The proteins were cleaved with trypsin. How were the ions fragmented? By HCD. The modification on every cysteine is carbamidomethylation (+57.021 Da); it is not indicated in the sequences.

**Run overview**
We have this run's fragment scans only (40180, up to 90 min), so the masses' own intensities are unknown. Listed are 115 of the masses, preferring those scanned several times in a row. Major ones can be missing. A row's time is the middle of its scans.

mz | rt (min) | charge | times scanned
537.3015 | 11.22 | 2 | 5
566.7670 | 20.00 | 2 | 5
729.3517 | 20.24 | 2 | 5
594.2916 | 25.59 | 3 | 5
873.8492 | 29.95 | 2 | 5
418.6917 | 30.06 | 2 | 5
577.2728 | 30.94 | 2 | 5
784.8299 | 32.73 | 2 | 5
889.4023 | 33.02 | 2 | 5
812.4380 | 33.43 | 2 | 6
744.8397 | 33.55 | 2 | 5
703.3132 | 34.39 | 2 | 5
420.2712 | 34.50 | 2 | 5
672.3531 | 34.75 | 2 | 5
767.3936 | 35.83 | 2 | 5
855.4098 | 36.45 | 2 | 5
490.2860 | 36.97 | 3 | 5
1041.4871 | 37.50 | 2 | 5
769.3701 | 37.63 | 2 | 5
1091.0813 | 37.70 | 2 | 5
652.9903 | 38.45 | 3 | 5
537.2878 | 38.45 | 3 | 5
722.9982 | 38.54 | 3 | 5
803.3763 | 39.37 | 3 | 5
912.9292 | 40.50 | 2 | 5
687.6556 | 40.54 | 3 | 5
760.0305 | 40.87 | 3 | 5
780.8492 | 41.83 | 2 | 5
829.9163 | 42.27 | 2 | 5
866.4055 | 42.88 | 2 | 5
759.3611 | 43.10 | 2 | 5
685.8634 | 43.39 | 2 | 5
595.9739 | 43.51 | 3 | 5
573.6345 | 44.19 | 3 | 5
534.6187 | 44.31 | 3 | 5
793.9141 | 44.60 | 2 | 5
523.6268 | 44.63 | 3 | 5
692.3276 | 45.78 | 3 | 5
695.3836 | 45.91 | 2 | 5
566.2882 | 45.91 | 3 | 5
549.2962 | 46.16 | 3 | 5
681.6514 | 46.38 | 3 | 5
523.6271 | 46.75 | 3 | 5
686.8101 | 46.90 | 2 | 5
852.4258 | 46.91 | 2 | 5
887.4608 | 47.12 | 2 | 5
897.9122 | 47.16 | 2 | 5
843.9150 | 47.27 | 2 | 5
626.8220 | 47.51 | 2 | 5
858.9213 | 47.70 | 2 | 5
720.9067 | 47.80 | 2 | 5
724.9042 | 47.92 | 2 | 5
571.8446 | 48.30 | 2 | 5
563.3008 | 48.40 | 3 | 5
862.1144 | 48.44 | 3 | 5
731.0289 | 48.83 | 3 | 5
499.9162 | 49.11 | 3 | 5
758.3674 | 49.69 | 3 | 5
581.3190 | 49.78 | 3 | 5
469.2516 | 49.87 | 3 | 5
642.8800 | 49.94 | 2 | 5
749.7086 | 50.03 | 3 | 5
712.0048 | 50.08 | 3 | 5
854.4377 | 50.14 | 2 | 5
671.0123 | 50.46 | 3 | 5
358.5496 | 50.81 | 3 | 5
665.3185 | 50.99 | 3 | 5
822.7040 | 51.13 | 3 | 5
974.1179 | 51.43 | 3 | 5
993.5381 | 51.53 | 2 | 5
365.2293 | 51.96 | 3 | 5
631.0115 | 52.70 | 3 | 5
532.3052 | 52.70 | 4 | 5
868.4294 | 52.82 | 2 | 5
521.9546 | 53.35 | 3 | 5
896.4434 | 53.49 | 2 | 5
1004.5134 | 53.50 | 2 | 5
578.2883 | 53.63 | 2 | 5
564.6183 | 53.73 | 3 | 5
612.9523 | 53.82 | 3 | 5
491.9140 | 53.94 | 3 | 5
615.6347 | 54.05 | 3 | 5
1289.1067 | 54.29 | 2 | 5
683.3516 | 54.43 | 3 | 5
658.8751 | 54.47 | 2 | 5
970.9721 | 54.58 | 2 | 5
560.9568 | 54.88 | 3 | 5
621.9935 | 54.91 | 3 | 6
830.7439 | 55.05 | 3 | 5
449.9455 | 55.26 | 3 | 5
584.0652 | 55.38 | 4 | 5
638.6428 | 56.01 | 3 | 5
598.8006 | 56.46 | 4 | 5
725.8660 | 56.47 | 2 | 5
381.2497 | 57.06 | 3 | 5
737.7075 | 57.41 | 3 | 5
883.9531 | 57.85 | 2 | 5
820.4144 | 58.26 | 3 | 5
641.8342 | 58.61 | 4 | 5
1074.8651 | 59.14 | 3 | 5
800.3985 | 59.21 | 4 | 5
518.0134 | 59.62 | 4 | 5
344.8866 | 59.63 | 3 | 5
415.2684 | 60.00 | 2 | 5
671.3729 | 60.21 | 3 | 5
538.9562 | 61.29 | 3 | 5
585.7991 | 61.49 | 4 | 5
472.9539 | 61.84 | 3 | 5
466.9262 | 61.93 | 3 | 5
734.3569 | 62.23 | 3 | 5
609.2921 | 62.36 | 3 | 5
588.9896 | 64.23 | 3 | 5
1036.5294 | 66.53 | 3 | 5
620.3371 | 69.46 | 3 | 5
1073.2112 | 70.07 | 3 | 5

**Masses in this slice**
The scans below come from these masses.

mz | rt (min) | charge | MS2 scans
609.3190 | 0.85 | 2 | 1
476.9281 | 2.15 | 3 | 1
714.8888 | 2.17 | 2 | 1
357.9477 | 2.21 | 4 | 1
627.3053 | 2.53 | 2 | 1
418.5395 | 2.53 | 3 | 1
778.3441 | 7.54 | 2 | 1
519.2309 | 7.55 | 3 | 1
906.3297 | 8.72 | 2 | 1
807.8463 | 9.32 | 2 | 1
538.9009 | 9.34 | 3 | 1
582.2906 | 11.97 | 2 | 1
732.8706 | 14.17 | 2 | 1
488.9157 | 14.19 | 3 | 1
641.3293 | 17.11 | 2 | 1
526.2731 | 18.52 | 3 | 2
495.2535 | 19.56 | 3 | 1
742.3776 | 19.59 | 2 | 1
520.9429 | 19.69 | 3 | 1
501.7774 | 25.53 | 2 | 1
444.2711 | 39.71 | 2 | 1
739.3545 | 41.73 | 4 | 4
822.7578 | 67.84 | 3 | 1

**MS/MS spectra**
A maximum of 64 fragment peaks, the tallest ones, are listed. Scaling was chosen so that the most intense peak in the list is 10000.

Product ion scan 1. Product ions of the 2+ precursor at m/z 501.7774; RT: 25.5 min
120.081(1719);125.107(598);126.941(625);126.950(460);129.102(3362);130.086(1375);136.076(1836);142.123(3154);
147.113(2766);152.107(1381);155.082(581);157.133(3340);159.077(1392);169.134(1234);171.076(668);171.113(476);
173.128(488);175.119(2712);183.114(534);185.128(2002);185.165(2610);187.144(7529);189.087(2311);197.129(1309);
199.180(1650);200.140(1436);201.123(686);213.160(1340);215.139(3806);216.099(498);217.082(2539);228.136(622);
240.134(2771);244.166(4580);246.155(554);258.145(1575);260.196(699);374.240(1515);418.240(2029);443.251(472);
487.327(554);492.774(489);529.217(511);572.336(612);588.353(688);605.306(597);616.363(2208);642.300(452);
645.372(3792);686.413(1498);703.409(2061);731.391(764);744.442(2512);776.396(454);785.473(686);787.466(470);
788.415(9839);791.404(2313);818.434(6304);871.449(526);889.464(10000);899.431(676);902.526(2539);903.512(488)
Peak annotations: 129.10 (y1-H2O) | 130.09 (y1-NH3) | 147.11 (y1) | 187.14 (a2) | 197.13 (b2-H2O) | 215.14 (b2) | 244.17 (y4^2+) | 260.20 (y2) | 374.24 (y3) | 487.33 (y4) | 492.77 (parent-H2O^2+) | 616.36 (y5) | 731.39 (y6) | 788.42 (y7) | 871.45 (y8-H2O) | 889.46 (y8)
Likeliest peptide: LTGDELNLK (99%)

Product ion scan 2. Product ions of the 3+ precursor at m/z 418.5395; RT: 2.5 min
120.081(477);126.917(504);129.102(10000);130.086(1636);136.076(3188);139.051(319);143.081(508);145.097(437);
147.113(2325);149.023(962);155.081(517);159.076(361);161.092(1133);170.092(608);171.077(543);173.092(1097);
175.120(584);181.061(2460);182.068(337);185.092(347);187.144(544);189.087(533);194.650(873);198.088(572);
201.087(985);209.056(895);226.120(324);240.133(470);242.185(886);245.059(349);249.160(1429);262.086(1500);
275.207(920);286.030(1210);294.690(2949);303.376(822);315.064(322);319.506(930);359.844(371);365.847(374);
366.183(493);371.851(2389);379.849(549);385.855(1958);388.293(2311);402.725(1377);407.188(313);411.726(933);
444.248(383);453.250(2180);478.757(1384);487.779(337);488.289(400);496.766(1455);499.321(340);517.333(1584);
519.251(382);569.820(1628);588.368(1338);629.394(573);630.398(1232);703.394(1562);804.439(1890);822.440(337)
Peak annotations: 129.10 (y1-H2O) | 130.09 (y1-NH3) | 147.11 (y1) | 194.65 (y3^2+) | 198.09 (b2-CH4SO) | 245.06 (b2-NH3) | 262.09 (b2) | 275.21 (y2) | 294.69 (y5^2+) | 388.29 (y3) | 402.73 (y7^2+) | 444.25 (y8-H2O^2+) | 453.25 (y8^2+) | 496.77 (y9^2+) | 499.32 (y4-H2O) | 517.33 (y4) | 588.37 (y5) | 703.39 (y6) | 804.44 (y7)
Likeliest peptide: NM[Oxidation]STTN[Deamidated]AELKK (99%)

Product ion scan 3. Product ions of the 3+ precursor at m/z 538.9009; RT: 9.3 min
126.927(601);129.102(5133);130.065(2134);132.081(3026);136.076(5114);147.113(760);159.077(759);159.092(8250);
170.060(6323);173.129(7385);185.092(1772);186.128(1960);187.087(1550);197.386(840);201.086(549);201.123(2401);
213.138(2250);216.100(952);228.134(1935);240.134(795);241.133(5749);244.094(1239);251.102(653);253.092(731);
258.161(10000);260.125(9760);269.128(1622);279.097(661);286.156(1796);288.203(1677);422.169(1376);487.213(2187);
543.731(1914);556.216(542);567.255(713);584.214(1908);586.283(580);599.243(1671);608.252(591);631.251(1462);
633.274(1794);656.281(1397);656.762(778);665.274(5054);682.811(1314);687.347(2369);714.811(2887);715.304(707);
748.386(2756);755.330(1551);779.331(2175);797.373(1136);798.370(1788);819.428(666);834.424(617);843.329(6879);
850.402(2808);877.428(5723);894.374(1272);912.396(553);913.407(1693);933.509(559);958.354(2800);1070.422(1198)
Peak annotations: 159.09 (imm. W) | 258.16 (a2) | 260.13 (y3) | 286.16 (b2) | 422.17 (y8^2+) | 487.21 (int NEKD) | 543.73 (y10^2+) | 567.26 (y6-CH4SO) | 584.21 (int PDM[Oxidation]SH) | 599.24 (y11-H2O^2+) | 608.25 (y11^2+) | 631.25 (y6) | 633.27 (y12-CH4SO^2+) | 656.76 (y12-NH3^2+) | 665.27 (y12^2+) | 682.81 (y13-CH4SO^2+) | 714.81 (y13^2+) | 755.33 (b6-NH3) | 779.33 (y8-CH4SO) | 843.33 (y8) | 958.35 (y9)
Likeliest peptide: WVNEKDPDM[Oxidation]SHPSG (90%) or WVNEKDPDMSH[Oxidation]PSG (5%)
The site of the modification is ambiguous.

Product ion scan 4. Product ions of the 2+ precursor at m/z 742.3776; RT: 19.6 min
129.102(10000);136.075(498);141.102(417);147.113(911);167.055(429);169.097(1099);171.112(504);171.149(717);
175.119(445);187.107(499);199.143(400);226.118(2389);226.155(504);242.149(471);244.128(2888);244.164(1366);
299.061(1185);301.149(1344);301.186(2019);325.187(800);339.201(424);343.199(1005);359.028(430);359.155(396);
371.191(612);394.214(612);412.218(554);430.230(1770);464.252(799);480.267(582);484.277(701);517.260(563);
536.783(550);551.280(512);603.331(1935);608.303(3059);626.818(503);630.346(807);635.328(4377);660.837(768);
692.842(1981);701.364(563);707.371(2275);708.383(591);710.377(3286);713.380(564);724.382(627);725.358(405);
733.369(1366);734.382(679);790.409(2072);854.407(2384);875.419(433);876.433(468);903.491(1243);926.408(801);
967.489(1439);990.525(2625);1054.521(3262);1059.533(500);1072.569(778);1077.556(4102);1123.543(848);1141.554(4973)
Peak annotations: 129.10 (y1-H2O) | 136.08 (imm. Y) | 147.11 (y1) | 187.11 (a2) | 226.16 (y2-H2O) | 244.13 (int DK) | 244.16 (y2) | 301.19 (y3) | 325.19 (b3-H2O) | 343.20 (b3) | 412.22 (b4-H2O) | 430.23 (b4) | 464.25 (y4) | 517.26 (b5) | 551.28 (y5) | 603.33 (y12-CH4SO^2+) | 608.30 (y6) | 626.82 (y12-NH3^2+) | 630.35 (b6) | 635.33 (y12^2+) | 692.84 (y13^2+) | 707.37 (y7) | 710.38 (parent-CH4SO^2+) | 713.38 (b7-CH4SO) | 733.37 (parent-H2O^2+) | 790.41 (y8-CH4SO) | 854.41 (y8) | 903.49 (y9-CH4SO) | 967.49 (y9) | 990.53 (y10-CH4SO) | 1054.52 (y10) | 1077.56 (y11-CH4SO) | 1123.54 (y11-H2O) | 1141.55 (y11)
Likeliest peptide: VDKSSLM[Oxidation]VGSYGPK (99%)

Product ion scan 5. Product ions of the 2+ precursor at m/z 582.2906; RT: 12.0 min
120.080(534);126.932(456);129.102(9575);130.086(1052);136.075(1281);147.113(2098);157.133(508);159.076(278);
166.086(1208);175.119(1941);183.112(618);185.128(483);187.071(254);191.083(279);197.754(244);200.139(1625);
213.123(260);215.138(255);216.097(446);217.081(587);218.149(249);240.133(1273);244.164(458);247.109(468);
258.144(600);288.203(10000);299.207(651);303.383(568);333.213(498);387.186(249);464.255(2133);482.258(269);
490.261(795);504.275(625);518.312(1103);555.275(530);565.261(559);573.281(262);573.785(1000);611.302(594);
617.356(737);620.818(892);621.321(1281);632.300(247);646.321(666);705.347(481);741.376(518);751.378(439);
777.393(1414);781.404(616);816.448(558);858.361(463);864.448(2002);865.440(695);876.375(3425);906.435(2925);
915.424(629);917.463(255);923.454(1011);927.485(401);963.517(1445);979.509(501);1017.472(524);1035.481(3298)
Peak annotations: 175.12 (y1) | 240.13 (b2-H2O) | 258.14 (b2) | 288.20 (y2) | 387.19 (b3) | 504.28 (y4) | 573.28 (parent-H2O^2+) | 617.36 (y5) | 777.39 (y6) | 858.36 (b7-H2O) | 876.38 (b7) | 906.44 (y7) | 1017.47 (y8-H2O) | 1035.48 (y8)
Likeliest peptide: KEECITDIR (99%)

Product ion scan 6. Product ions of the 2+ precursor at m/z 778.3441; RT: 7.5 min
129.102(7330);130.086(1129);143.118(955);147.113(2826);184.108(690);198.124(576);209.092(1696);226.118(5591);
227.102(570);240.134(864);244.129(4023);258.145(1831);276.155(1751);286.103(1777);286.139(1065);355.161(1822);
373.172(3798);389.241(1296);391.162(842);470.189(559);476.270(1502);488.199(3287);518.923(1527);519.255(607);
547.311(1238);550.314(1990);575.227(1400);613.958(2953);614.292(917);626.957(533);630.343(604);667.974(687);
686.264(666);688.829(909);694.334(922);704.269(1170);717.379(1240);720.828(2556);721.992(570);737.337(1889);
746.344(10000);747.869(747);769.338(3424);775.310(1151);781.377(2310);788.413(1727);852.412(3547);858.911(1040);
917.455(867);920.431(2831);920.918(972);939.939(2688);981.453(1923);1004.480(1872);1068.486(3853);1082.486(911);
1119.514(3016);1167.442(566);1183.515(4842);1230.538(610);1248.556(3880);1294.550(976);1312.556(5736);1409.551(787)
Peak annotations: 129.10 (y1-H2O) | 130.09 (y1-NH3) | 147.11 (y1) | 226.12 (b2-H2O) | 227.10 (b2-NH3) | 244.13 (b2) | 258.15 (y2-H2O) | 276.16 (y2) | 355.16 (b3-H2O) | 373.17 (b3) | 389.24 (y3) | 470.19 (b4-H2O) | 476.27 (y4) | 488.20 (b4) | 547.31 (y5) | 575.23 (b5) | 630.34 (y6-CH4SO) | 686.26 (b6-H2O) | 688.83 (y13-CH4SO^2+) | 704.27 (b6) | 717.38 (y7-CH4SO) | 720.83 (y13^2+) | 746.34 (parent-CH4SO^2+) | 769.34 (parent-H2O^2+) | 775.31 (b7) | 781.38 (y7) | 788.41 (y8-CH4SO) | 852.41 (y8) | 917.46 (y9-CH4SO) | 981.45 (y9) | 1068.49 (y10) | 1119.51 (y11-CH4SO) | 1167.44 (b11) | 1183.52 (y11) | 1248.56 (y12-CH4SO) | 1294.55 (y12-H2O) | 1312.56 (y12)
Likeliest peptide: DKEDSEASM[Oxidation]ASLEK (99%)

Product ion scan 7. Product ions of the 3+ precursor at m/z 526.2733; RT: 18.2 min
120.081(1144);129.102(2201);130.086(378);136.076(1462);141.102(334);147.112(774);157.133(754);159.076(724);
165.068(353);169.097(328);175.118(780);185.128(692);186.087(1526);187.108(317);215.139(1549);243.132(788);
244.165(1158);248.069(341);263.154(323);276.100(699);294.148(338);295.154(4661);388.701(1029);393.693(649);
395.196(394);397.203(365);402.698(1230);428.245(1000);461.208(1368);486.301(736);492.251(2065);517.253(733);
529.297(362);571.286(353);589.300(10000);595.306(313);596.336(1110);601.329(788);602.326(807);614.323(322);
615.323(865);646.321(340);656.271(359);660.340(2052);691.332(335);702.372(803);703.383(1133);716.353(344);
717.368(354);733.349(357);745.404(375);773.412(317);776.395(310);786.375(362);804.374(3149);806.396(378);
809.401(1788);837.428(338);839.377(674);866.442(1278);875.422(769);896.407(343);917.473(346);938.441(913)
Peak annotations: -
Likeliest peptide: not identified

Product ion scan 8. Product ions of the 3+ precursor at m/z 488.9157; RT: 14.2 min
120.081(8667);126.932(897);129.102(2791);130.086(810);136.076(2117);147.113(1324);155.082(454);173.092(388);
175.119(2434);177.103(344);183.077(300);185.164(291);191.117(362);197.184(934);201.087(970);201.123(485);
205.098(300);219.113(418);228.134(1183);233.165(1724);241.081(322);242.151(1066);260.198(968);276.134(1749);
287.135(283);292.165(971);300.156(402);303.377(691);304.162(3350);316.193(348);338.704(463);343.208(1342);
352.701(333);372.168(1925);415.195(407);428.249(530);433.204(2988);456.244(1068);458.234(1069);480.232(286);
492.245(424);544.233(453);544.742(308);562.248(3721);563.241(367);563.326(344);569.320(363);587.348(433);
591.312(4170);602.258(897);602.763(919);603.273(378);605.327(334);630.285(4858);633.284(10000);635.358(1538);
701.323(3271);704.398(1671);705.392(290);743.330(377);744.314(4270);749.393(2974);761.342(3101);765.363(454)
Peak annotations: 136.08 (imm. Y) | 173.09 (int EA-CO) | 175.12 (y1) | 183.08 (int EA-H2O) | 201.09 (int EA) | 242.15 (int LQ) | 287.14 (y2-NH3) | 292.17 (b2) | 300.16 (int EAV) | 304.16 (y2) | 352.70 (b6^2+) | 372.17 (y6-H2O^2+) | 415.20 (y3-H2O) | 428.25 (int KEAV) | 433.20 (y3) | 492.25 (b4) | 544.23 (y4-H2O) | 562.25 (y4) | 591.31 (b5) | 633.28 (y5) | 704.40 (b6) | 743.33 (y6-H2O) | 744.31 (y6-NH3) | 761.34 (y6)
Likeliest peptide: YKEAVLQAEEER (99%)

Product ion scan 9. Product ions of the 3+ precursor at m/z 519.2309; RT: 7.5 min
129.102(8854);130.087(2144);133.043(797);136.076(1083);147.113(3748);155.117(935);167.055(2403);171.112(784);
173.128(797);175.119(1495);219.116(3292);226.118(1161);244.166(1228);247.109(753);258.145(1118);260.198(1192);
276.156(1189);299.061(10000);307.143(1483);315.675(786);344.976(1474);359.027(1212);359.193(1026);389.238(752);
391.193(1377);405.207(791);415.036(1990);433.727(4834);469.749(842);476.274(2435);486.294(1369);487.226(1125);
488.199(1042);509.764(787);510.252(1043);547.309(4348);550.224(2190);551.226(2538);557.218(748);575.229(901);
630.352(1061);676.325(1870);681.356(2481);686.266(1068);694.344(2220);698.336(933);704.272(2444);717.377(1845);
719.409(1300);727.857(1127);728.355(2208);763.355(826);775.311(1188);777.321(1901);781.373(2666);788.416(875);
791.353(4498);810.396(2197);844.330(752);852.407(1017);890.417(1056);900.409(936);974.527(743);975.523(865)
The same neutral mass as scan 6, at another charge and at about the same time. Recurring here: scan 6's b7, y1, y2, y3, y4, y5, y7 and y8.
Peak annotations: 129.10 (y1-H2O) | 130.09 (y1-NH3) | 147.11 (y1) | 226.12 (b2-H2O) | 258.15 (y2-H2O) | 276.16 (y2) | 359.19 (y7-CH4SO^2+) | 389.24 (y3) | 391.19 (y7^2+) | 476.27 (y4) | 488.20 (b4) | 547.31 (y5) | 557.22 (b5-H2O) | 575.23 (b5) | 676.33 (y6-H2O) | 686.27 (b6-H2O) | 694.34 (y6) | 704.27 (b6) | 717.38 (y7-CH4SO) | 775.31 (b7) | 781.37 (y7) | 788.42 (y8-CH4SO) | 844.33 (b8-H2O) | 852.41 (y8)
Likeliest peptide: DKEDSEASM[Oxidation]ASLEK (99%)

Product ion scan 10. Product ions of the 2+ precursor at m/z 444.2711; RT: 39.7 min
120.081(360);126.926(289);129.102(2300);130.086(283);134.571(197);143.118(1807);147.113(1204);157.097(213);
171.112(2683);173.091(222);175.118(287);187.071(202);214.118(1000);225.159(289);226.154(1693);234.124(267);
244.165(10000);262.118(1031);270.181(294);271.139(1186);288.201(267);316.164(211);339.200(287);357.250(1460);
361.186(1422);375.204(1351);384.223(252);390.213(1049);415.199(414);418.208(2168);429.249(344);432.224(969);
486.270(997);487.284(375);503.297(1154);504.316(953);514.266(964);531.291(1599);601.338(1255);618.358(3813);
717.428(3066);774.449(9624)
Peak annotations: 120.08 (imm. F) | 129.10 (y1-H2O) | 130.09 (y1-NH3) | 143.12 (a2) | 147.11 (y1) | 157.10 (int GV) | 171.11 (b2) | 214.12 (int VN) | 226.15 (y2-H2O) | 234.12 (int NF-CO) | 244.17 (y2) | 262.12 (int NF) | 270.18 (b3) | 271.14 (int GVN) | 357.25 (y3) | 361.19 (int VNF) | 375.20 (int NFL) | 384.22 (b4) | 418.21 (int GVNF) | 503.30 (a5) | 504.32 (y4) | 514.27 (b5-NH3) | 531.29 (b5) | 601.34 (y5-NH3) | 618.36 (y5) | 717.43 (y6) | 774.45 (y7)
Likeliest peptide: LGVNFLPK (99%)

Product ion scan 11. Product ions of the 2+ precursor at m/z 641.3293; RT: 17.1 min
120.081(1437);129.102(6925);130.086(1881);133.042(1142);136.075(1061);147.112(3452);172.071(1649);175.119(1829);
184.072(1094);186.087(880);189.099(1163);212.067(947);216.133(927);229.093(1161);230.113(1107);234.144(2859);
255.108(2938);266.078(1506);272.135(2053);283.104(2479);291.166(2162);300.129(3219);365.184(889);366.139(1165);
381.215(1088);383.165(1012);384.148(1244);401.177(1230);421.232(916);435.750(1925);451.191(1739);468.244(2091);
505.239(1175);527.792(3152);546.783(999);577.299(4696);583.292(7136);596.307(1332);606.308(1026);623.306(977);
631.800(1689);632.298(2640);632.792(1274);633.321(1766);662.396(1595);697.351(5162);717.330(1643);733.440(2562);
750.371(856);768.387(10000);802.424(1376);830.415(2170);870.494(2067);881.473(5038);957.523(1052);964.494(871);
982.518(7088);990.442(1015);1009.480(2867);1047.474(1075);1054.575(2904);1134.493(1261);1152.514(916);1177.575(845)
Peak annotations: 120.08 (imm. F) | 129.10 (y1-H2O) | 130.09 (y1-NH3) | 147.11 (y1) | 172.07 (b2) | 272.14 (a3) | 283.10 (b3-NH3) | 300.13 (b3) | 383.17 (b4-H2O) | 384.15 (b4-NH3) | 401.18 (b4) | 546.78 (y10-H2O^2+) | 750.37 (y7-H2O) | 768.39 (y7) | 881.47 (y8) | 982.52 (y9) | 1047.47 (b10-NH3)
Likeliest peptide: NGQTLSTQSFAK (90%)

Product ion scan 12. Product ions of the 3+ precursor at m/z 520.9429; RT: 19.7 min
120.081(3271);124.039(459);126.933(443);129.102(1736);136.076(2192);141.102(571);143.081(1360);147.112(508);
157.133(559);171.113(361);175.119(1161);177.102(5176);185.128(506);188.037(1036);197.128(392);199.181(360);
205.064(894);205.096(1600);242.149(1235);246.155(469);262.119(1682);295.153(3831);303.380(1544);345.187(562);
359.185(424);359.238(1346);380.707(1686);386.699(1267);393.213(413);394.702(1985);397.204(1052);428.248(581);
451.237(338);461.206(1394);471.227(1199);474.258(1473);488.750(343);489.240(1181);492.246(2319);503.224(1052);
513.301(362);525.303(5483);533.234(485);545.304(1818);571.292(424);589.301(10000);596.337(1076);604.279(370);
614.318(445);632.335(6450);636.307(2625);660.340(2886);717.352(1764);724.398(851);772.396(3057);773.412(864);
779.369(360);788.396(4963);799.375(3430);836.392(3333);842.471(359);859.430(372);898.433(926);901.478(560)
Peak annotations: 129.10 (y1-H2O) | 147.11 (y1) | 295.15 (y5^2+) | 359.19 (b6^2+) | 394.70 (b7^2+) | 428.25 (y4-CH4SO) | 451.24 (b8^2+) | 492.25 (y4) | 525.30 (y5-CH4SO) | 533.23 (b4) | 571.29 (y5-H2O) | 589.30 (y5) | 596.34 (y6-CH4SO) | 660.34 (y6) | 717.35 (b6) | 724.40 (b7-CH4SO) | 773.41 (y7) | 788.40 (b7) | 901.48 (b8)
Likeliest peptide: M[Oxidation]QKEIAALAPPTM[Oxidation]K (99%)
Looks chimeric with: GFGM[Oxidation]SADLAR [z=2] - 175.12 (y1) | 205.10 (b2) | 246.16 (y2) | 262.12 (b3) | 359.24 (y3) | 545.30 (y5) | 632.34 (y6) | 779.37 (y7) | 836.39 (y8)

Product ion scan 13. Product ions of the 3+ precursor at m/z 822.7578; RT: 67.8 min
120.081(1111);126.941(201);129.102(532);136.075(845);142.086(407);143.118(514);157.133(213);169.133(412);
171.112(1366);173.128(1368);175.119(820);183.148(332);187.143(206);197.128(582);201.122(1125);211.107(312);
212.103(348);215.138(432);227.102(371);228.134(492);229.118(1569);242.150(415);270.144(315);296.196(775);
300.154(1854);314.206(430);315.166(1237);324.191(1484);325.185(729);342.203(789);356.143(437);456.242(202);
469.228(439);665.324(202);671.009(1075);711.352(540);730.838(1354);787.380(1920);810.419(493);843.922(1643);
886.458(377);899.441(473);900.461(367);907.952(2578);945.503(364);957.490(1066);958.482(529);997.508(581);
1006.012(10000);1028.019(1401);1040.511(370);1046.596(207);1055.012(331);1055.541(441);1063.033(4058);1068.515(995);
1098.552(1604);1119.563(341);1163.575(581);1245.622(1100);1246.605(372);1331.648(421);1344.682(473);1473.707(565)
Peak annotations: 142.09 (b1) | 169.13 (int PV-CO) | 175.12 (y1) | 197.13 (int PV) | 201.12 (a2) | 211.11 (b2-H2O) | 212.10 (int NP) | 228.13 (int LN) | 229.12 (b2) | 242.15 (int QI) | 314.21 (a3) | 315.17 (int SLN) | 324.19 (b3-H2O) | 325.19 (int LNP) | 342.20 (b3) | 456.24 (b4) | 730.84 (y13^2+) | 787.38 (y14^2+) | 843.92 (y15^2+) | 899.44 (y16-NH3^2+) | 907.95 (y16^2+) | 957.49 (y17^2+) | 1006.01 (y18^2+) | 1063.03 (y19^2+)
Likeliest peptide: [Acetyl]-VSLNPVQILNQGAEEERAETAR (90%)

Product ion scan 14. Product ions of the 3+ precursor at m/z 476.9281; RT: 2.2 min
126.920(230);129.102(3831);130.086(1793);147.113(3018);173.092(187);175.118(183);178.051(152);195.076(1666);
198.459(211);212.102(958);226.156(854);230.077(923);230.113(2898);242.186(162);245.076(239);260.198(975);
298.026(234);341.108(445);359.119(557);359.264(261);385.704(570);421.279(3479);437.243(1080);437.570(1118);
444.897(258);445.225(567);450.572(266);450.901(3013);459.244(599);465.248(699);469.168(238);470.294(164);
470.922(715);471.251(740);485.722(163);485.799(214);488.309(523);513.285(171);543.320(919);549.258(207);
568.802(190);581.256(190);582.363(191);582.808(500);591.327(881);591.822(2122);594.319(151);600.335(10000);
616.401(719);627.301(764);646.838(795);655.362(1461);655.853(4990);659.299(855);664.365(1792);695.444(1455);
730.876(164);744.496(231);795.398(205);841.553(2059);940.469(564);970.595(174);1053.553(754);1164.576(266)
Peak annotations: 129.10 (y1-H2O) | 130.09 (y1-NH3) | 147.11 (y1) | 212.10 (b2-H2O) | 226.16 (int PK) | 230.08 (int ND) | 230.11 (b2) | 242.19 (y2-H2O) | 245.08 (int DE) | 260.20 (y2) | 341.11 (int NDE-H2O) | 359.12 (int NDE) | 359.26 (y3) | 421.28 (y7^2+) | 470.29 (y4-H2O) | 470.92 (parent-H2O^3+) | 471.25 (parent-NH3^3+) | 485.80 (y8^2+) | 488.31 (y4) | 543.32 (y9^2+) | 582.36 (int PKKEV) | 591.33 (y10-H2O^2+) | 591.82 (y10-NH3^2+) | 600.34 (y10^2+) | 616.40 (y5) | 655.36 (y11-H2O^2+) | 655.85 (y11-NH3^2+) | 664.37 (y11^2+) | 695.44 (int PKKEVI) | 744.50 (y6) | 841.55 (y7) | 970.60 (y8)
Likeliest peptide: TQNDEPKKEVIK (99%)

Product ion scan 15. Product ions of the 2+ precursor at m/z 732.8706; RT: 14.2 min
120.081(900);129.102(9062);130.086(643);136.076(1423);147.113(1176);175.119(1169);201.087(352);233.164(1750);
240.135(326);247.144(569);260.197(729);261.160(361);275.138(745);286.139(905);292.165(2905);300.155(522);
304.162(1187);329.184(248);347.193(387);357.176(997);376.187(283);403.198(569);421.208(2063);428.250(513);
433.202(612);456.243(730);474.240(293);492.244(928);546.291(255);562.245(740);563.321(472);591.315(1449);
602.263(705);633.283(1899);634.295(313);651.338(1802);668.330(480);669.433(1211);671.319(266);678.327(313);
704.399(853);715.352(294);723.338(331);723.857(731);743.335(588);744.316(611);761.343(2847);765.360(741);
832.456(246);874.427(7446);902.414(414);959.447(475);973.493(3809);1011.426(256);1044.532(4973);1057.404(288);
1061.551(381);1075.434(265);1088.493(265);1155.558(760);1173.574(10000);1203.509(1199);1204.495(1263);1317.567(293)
The same neutral mass as scan 8, in a different charge state and at about the same time. The peaks in common include scan 8's b5, b6, y1, y2, y3, y4, y5 and y6.
Peak annotations: 136.08 (imm. Y) | 175.12 (y1) | 201.09 (int EA) | 275.14 (b2-NH3) | 292.17 (b2) | 300.16 (int EAV) | 304.16 (y2) | 329.18 (int KEA) | 403.20 (b3-H2O) | 421.21 (b3) | 428.25 (int KEAV) | 433.20 (y3) | 492.24 (b4) | 562.25 (y4) | 563.32 (a5) | 591.32 (b5) | 633.28 (y5) | 651.34 (y11^2+) | 704.40 (b6) | 743.34 (y6-H2O) | 744.32 (y6-NH3) | 761.34 (y6) | 832.46 (b7) | 874.43 (y7) | 973.49 (y8) | 1044.53 (y9) | 1155.56 (y10-H2O) | 1173.57 (y10)
Likeliest peptide: YKEAVLQAEEER (99%)

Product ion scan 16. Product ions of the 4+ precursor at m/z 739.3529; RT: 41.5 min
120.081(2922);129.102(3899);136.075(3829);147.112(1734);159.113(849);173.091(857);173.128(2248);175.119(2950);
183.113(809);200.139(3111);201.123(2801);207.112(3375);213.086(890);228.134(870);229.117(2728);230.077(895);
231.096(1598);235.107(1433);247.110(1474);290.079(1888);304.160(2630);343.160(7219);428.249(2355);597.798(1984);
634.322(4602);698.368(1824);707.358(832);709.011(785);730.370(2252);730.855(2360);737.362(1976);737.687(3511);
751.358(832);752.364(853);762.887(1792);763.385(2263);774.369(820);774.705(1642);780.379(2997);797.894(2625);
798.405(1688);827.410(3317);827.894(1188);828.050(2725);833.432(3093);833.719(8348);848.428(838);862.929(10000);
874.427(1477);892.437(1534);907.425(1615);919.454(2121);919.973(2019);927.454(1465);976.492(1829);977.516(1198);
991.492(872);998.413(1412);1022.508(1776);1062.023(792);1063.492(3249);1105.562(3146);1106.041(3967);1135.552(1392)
Peak annotations: 175.12 (y1) | 201.12 (a2) | 229.12 (b2) | 304.16 (y2) | 343.16 (b3) | 634.32 (y10^2+) | 698.37 (y11^2+) | 737.36 (y19^3+) | 762.89 (y12^2+) | 763.39 (y12^2+ M+1) | 780.38 (y20^3+) | 827.41 (y13^2+) | 833.72 (y21^3+) | 862.93 (y14^2+) | 976.49 (y16^2+) | 1062.02 (y18^2+)
Likeliest peptide: LDNICESGNNIAEEKPQNRPEIEER (99%)

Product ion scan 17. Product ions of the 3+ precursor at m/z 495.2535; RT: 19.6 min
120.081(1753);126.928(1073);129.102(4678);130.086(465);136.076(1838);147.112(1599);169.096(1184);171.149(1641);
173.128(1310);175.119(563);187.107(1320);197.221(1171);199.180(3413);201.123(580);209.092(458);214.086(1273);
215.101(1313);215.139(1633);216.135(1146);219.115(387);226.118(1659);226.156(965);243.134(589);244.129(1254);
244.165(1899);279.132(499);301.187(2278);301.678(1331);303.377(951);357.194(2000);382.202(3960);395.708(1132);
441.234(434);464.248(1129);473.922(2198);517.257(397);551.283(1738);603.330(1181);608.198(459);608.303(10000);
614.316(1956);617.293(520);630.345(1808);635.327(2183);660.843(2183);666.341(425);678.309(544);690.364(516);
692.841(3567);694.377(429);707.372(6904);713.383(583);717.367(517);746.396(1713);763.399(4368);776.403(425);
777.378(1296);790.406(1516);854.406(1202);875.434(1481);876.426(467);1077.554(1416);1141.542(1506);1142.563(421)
Same neutral mass as scan 4, in a different charge state and at about the same time. Recurring here: that scan's y4, y5, y6, y7, y8, y11, y12^2+ and y13^2+.
Peak annotations: 129.10 (y1-H2O) | 130.09 (y1-NH3) | 136.08 (imm. Y) | 147.11 (y1) | 173.13 (int SL-CO) | 187.11 (a2) | 201.12 (int SL) | 215.10 (b2) | 216.14 (int KS) | 226.16 (y2-H2O) | 244.13 (int DK) | 244.17 (y2) | 301.19 (y3) | 464.25 (y4) | 473.92 (parent-CH4SO^3+) | 517.26 (b5) | 551.28 (y5) | 603.33 (y12-CH4SO^2+) | 608.30 (y6) | 630.35 (b6) | 635.33 (y12^2+) | 660.84 (y13-CH4SO^2+) | 692.84 (y13^2+) | 707.37 (y7) | 713.38 (b7-CH4SO) | 777.38 (b7) | 790.41 (y8-CH4SO) | 854.41 (y8) | 1077.55 (y11-CH4SO) | 1141.54 (y11)
Likeliest peptide: VDKSSLM[Oxidation]VGSYGPK (99%)

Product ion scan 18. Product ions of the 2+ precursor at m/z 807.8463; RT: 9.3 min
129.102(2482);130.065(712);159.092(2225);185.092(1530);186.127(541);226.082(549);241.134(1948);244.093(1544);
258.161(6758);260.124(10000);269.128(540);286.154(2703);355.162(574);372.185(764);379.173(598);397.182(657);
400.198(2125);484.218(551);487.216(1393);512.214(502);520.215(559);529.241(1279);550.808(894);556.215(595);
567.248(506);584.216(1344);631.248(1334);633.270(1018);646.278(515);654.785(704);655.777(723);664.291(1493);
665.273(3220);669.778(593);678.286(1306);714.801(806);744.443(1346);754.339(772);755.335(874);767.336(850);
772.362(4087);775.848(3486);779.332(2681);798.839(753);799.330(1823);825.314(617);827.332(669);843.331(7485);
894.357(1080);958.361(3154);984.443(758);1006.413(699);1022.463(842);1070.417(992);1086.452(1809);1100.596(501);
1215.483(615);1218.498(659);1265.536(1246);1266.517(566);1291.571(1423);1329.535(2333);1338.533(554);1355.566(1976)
The same neutral mass as scan 3, in a different charge state and at about the same time. Shared peaks include scan 3's b2, y3, y6, y8, y9, y12^2+ and y13^2+.
Peak annotations: 159.09 (imm. W) | 185.09 (int PS) | 226.08 (int NE-H2O) | 244.09 (int NE) | 258.16 (a2) | 260.12 (y3) | 286.15 (b2) | 372.19 (int NEK) | 379.17 (y4-H2O) | 397.18 (y4) | 400.20 (b3) | 484.22 (y5) | 487.22 (int NEKD) | 512.21 (b4-NH3) | 529.24 (b4) | 567.25 (y6-CH4SO) | 584.22 (int PDM[Oxidation]SH) | 631.25 (y6) | 633.27 (y12-CH4SO^2+) | 665.27 (y12^2+) | 669.78 (b11-NH3^2+) | 678.29 (b11^2+) | 714.80 (y13^2+) | 755.34 (b6-NH3) | 772.36 (b6) | 775.85 (parent-CH4SO^2+) | 779.33 (y8-CH4SO) | 798.84 (parent-H2O^2+) | 799.33 (parent-NH3^2+) | 825.31 (y8-H2O) | 843.33 (y8) | 894.36 (y9-CH4SO) | 958.36 (y9) | 984.44 (b8) | 1086.45 (y10) | 1215.48 (y11) | 1218.50 (b10) | 1265.54 (y12-CH4SO) | 1291.57 (b11-CH4SO) | 1329.54 (y12) | 1338.53 (b11-NH3) | 1355.57 (b11)
Likeliest peptide: WVNEKDPDM[Oxidation]SHPSG (99%)

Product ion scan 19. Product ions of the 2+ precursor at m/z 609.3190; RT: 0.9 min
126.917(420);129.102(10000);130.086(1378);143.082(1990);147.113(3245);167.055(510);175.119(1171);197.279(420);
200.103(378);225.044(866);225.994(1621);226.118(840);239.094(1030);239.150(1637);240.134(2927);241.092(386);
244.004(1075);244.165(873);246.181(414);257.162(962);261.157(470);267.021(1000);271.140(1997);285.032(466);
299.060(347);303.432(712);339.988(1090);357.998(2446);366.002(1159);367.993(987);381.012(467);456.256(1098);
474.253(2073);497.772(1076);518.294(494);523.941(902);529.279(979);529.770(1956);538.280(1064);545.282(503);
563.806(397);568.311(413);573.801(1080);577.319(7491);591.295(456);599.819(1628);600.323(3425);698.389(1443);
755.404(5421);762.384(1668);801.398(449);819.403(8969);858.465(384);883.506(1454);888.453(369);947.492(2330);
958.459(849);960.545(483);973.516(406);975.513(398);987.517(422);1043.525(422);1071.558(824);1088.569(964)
Peak annotations: 129.10 (y1-H2O) | 130.09 (y1-NH3) | 143.08 (b2) | 147.11 (y1) | 271.14 (b3) | 456.26 (b5) | 474.25 (y10^2+) | 518.29 (y6) | 529.28 (y11-H2O^2+) | 529.77 (y11-NH3^2+) | 538.28 (y11^2+) | 573.80 (y12^2+) | 577.32 (parent-CH4SO^2+) | 755.40 (y9-CH4SO) | 762.38 (y8) | 801.40 (y9-H2O) | 819.40 (y9) | 883.51 (y10-CH4SO) | 947.49 (y10)
Likeliest peptide: AAQKGPM[Oxidation]GGSGIK (99%)

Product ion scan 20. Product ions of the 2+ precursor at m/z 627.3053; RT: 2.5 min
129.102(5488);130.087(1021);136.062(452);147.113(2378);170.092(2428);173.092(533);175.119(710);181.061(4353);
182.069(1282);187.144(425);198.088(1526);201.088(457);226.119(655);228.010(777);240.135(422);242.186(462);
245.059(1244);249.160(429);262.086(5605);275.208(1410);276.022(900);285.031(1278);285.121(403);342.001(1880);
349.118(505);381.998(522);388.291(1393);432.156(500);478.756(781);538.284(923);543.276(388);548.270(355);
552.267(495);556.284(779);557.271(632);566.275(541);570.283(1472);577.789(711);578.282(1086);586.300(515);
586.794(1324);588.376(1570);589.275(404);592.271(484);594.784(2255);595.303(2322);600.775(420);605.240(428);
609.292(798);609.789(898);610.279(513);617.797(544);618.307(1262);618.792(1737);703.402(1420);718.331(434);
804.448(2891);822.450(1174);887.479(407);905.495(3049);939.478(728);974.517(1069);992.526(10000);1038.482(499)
Same neutral mass as scan 2, at another charge and at about the same time. The peaks in common include scan 2's b2, y1, y2, y3, y5, y6 and y7.
Peak annotations: 129.10 (y1-H2O) | 130.09 (y1-NH3) | 147.11 (y1) | 173.09 (int AE-CO) | 198.09 (b2-CH4SO) | 201.09 (int AE) | 242.19 (int LK) | 245.06 (b2-NH3) | 262.09 (b2) | 275.21 (y2) | 285.12 (b3-CH4SO) | 349.12 (b3) | 388.29 (y3) | 432.16 (b4-H2O) | 538.28 (y10-CH4SO^2+) | 570.28 (y10^2+) | 588.38 (y5) | 595.30 (parent-CH4SO^2+) | 618.31 (parent-H2O^2+) | 618.79 (parent-NH3^2+) | 703.40 (y6) | 804.45 (y7) | 887.48 (y8-H2O) | 905.50 (y8) | 974.52 (y9-H2O) | 992.53 (y9)
Likeliest peptide: NM[Oxidation]STTN[Deamidated]AELKK (99%)

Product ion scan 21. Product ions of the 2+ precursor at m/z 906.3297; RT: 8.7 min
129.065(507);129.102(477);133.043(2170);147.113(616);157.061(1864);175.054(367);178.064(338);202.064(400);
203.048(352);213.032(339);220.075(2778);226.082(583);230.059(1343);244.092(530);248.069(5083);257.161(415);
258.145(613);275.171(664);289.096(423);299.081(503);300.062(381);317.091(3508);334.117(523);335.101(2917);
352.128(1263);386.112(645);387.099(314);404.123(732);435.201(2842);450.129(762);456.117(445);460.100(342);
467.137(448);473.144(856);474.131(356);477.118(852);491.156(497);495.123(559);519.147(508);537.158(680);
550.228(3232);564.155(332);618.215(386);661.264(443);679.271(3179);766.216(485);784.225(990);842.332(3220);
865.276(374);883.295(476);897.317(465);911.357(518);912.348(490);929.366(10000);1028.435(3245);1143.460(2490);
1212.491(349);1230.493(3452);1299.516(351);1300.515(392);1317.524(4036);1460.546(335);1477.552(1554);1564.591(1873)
Peak annotations: 129.10 (y1-H2O) | 133.04 (a1) | 147.11 (y1) | 220.08 (a2) | 230.06 (b2-H2O) | 248.07 (b2) | 257.16 (y2-H2O) | 258.15 (y2-NH3) | 275.17 (y2) | 289.10 (int CQ) | 317.09 (b3-H2O) | 335.10 (b3) | 404.12 (int DCQ) | 435.20 (y3) | 450.13 (int CSSD) | 477.12 (b4-H2O) | 550.23 (y4) | 564.16 (b5-H2O) | 661.26 (y5-H2O) | 679.27 (y5) | 766.22 (b7-H2O) | 784.23 (b7) | 842.33 (y6) | 865.28 (b8-H2O) | 883.30 (b8) | 897.32 (parent-H2O^2+) | 911.36 (y7-H2O) | 912.35 (y7-NH3) | 929.37 (y7) | 1028.44 (y8) | 1143.46 (y9) | 1212.49 (y10-H2O) | 1230.49 (y10) | 1299.52 (y11-H2O) | 1300.52 (y11-H2O M+1) | 1317.52 (y11) | 1477.55 (y12) | 1564.59 (y13)
Likeliest peptide: CSSCSSDVSYEDCQK (99%)

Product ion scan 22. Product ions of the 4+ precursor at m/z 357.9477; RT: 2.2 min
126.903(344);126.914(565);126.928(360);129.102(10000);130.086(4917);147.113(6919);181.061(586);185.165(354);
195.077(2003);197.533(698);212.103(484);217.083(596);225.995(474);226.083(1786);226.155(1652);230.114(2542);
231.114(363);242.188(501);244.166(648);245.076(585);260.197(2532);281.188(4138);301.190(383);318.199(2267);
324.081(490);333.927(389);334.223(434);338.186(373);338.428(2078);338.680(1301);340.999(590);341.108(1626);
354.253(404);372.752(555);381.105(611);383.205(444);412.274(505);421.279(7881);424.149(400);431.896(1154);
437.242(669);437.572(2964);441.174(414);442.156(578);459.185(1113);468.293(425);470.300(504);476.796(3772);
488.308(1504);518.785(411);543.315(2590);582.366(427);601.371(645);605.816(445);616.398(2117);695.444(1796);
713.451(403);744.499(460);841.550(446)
Same neutral mass as scan 14, in a different charge state and at about the same time. Shared peaks include scan 14's y1, y2, y4, y5, y6, y7, y7^2+ and y9^2+.
Peak annotations: 129.10 (y1-H2O) | 130.09 (y1-NH3) | 147.11 (y1) | 212.10 (b2-H2O) | 217.08 (int DE-CO) | 226.16 (int PK) | 230.11 (b2) | 231.11 (b2 M+1) | 242.19 (y2-H2O) | 245.08 (int DE) | 260.20 (y2) | 281.19 (y7^3+) | 354.25 (int PKK) | 372.75 (y6^2+) | 412.27 (y7-H2O^2+) | 421.28 (y7^2+) | 441.17 (b4-H2O) | 442.16 (b4-NH3) | 459.19 (b4) | 470.30 (y4-H2O) | 476.80 (y8-H2O^2+) | 488.31 (y4) | 543.32 (y9^2+) | 616.40 (y5) | 695.44 (int PKKEVI) | 744.50 (y6) | 841.55 (y7)
Likeliest peptide: TQNDEPKKEVIK (99%)

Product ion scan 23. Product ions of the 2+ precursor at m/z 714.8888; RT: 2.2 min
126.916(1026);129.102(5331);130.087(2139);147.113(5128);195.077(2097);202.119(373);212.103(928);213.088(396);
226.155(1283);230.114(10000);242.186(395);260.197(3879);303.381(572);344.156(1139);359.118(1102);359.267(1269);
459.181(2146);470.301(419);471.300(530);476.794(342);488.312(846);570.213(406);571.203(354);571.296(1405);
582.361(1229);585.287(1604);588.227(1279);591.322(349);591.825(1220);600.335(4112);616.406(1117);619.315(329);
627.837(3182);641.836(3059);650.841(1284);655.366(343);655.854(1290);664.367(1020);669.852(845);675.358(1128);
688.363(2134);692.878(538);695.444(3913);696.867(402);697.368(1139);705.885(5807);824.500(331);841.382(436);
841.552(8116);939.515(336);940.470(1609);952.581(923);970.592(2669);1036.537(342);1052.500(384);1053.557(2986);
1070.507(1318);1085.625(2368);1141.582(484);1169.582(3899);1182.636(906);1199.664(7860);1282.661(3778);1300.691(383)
Same neutral mass as scan 14, at another charge and at about the same time. Recurring here: scan 14's y2, y3, y4, y5, y7, y8, y10^2+ and y11^2+.
Peak annotations: 129.10 (y1-H2O) | 130.09 (y1-NH3) | 147.11 (y1) | 202.12 (a2) | 212.10 (b2-H2O) | 213.09 (b2-NH3) | 226.16 (int PK) | 230.11 (b2) | 242.19 (y2-H2O) | 260.20 (y2) | 344.16 (b3) | 359.12 (int NDE) | 359.27 (y3) | 459.18 (b4) | 470.30 (y4-H2O) | 476.79 (y8-H2O^2+) | 488.31 (y4) | 570.21 (b5-H2O) | 571.20 (b5-NH3) | 582.36 (int PKKEV) | 585.29 (b10^2+) | 588.23 (b5) | 591.32 (y10-H2O^2+) | 591.83 (y10-NH3^2+) | 600.34 (y10^2+) | 616.41 (y5) | 641.84 (b11^2+) | 655.37 (y11-H2O^2+) | 655.85 (y11-NH3^2+) | 664.37 (y11^2+) | 695.44 (int PKKEVI) | 705.89 (parent-H2O^2+) | 841.55 (y7) | 952.58 (y8-H2O) | 970.59 (y8) | 1052.50 (b9-H2O) | 1070.51 (b9) | 1085.63 (y9) | 1141.58 (a10) | 1169.58 (b10) | 1182.64 (y10-NH3) | 1199.66 (y10) | 1282.66 (b11)
Likeliest peptide: TQNDEPKKEVIK (99%)

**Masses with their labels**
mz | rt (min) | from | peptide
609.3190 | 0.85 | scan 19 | AAQKGPM[Oxidation]GGSGIK
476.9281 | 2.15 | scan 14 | TQNDEPKKEVIK
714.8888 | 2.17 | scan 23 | TQNDEPKKEVIK
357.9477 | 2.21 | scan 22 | TQNDEPKKEVIK
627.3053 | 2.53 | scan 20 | NM[Oxidation]STTN[Deamidated]AELKK
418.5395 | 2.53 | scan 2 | NM[Oxidation]STTN[Deamidated]AELKK
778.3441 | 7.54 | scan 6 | DKEDSEASM[Oxidation]ASLEK
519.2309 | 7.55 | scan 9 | DKEDSEASM[Oxidation]ASLEK
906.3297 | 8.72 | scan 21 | CSSCSSDVSYEDCQK
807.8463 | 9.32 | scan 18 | WVNEKDPDM[Oxidation]SHPSG
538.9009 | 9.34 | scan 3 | WVNEKDPDM[Oxidation]SHPSG (site uncertain)
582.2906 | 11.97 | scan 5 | KEECITDIR
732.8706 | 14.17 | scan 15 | YKEAVLQAEEER
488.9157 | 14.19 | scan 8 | YKEAVLQAEEER
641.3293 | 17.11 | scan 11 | NGQTLSTQSFAK
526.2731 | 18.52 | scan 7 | not assigned
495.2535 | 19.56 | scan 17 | VDKSSLM[Oxidation]VGSYGPK
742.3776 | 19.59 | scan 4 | VDKSSLM[Oxidation]VGSYGPK
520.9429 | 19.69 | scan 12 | M[Oxidation]QKEIAALAPPTM[Oxidation]K
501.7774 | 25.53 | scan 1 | LTGDELNLK
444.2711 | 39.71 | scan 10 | LGVNFLPK
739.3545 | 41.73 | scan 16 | LDNICESGNNIAEEKPQNRPEIEER
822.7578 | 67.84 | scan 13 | [Acetyl]-VSLNPVQILNQGAEEERAETAR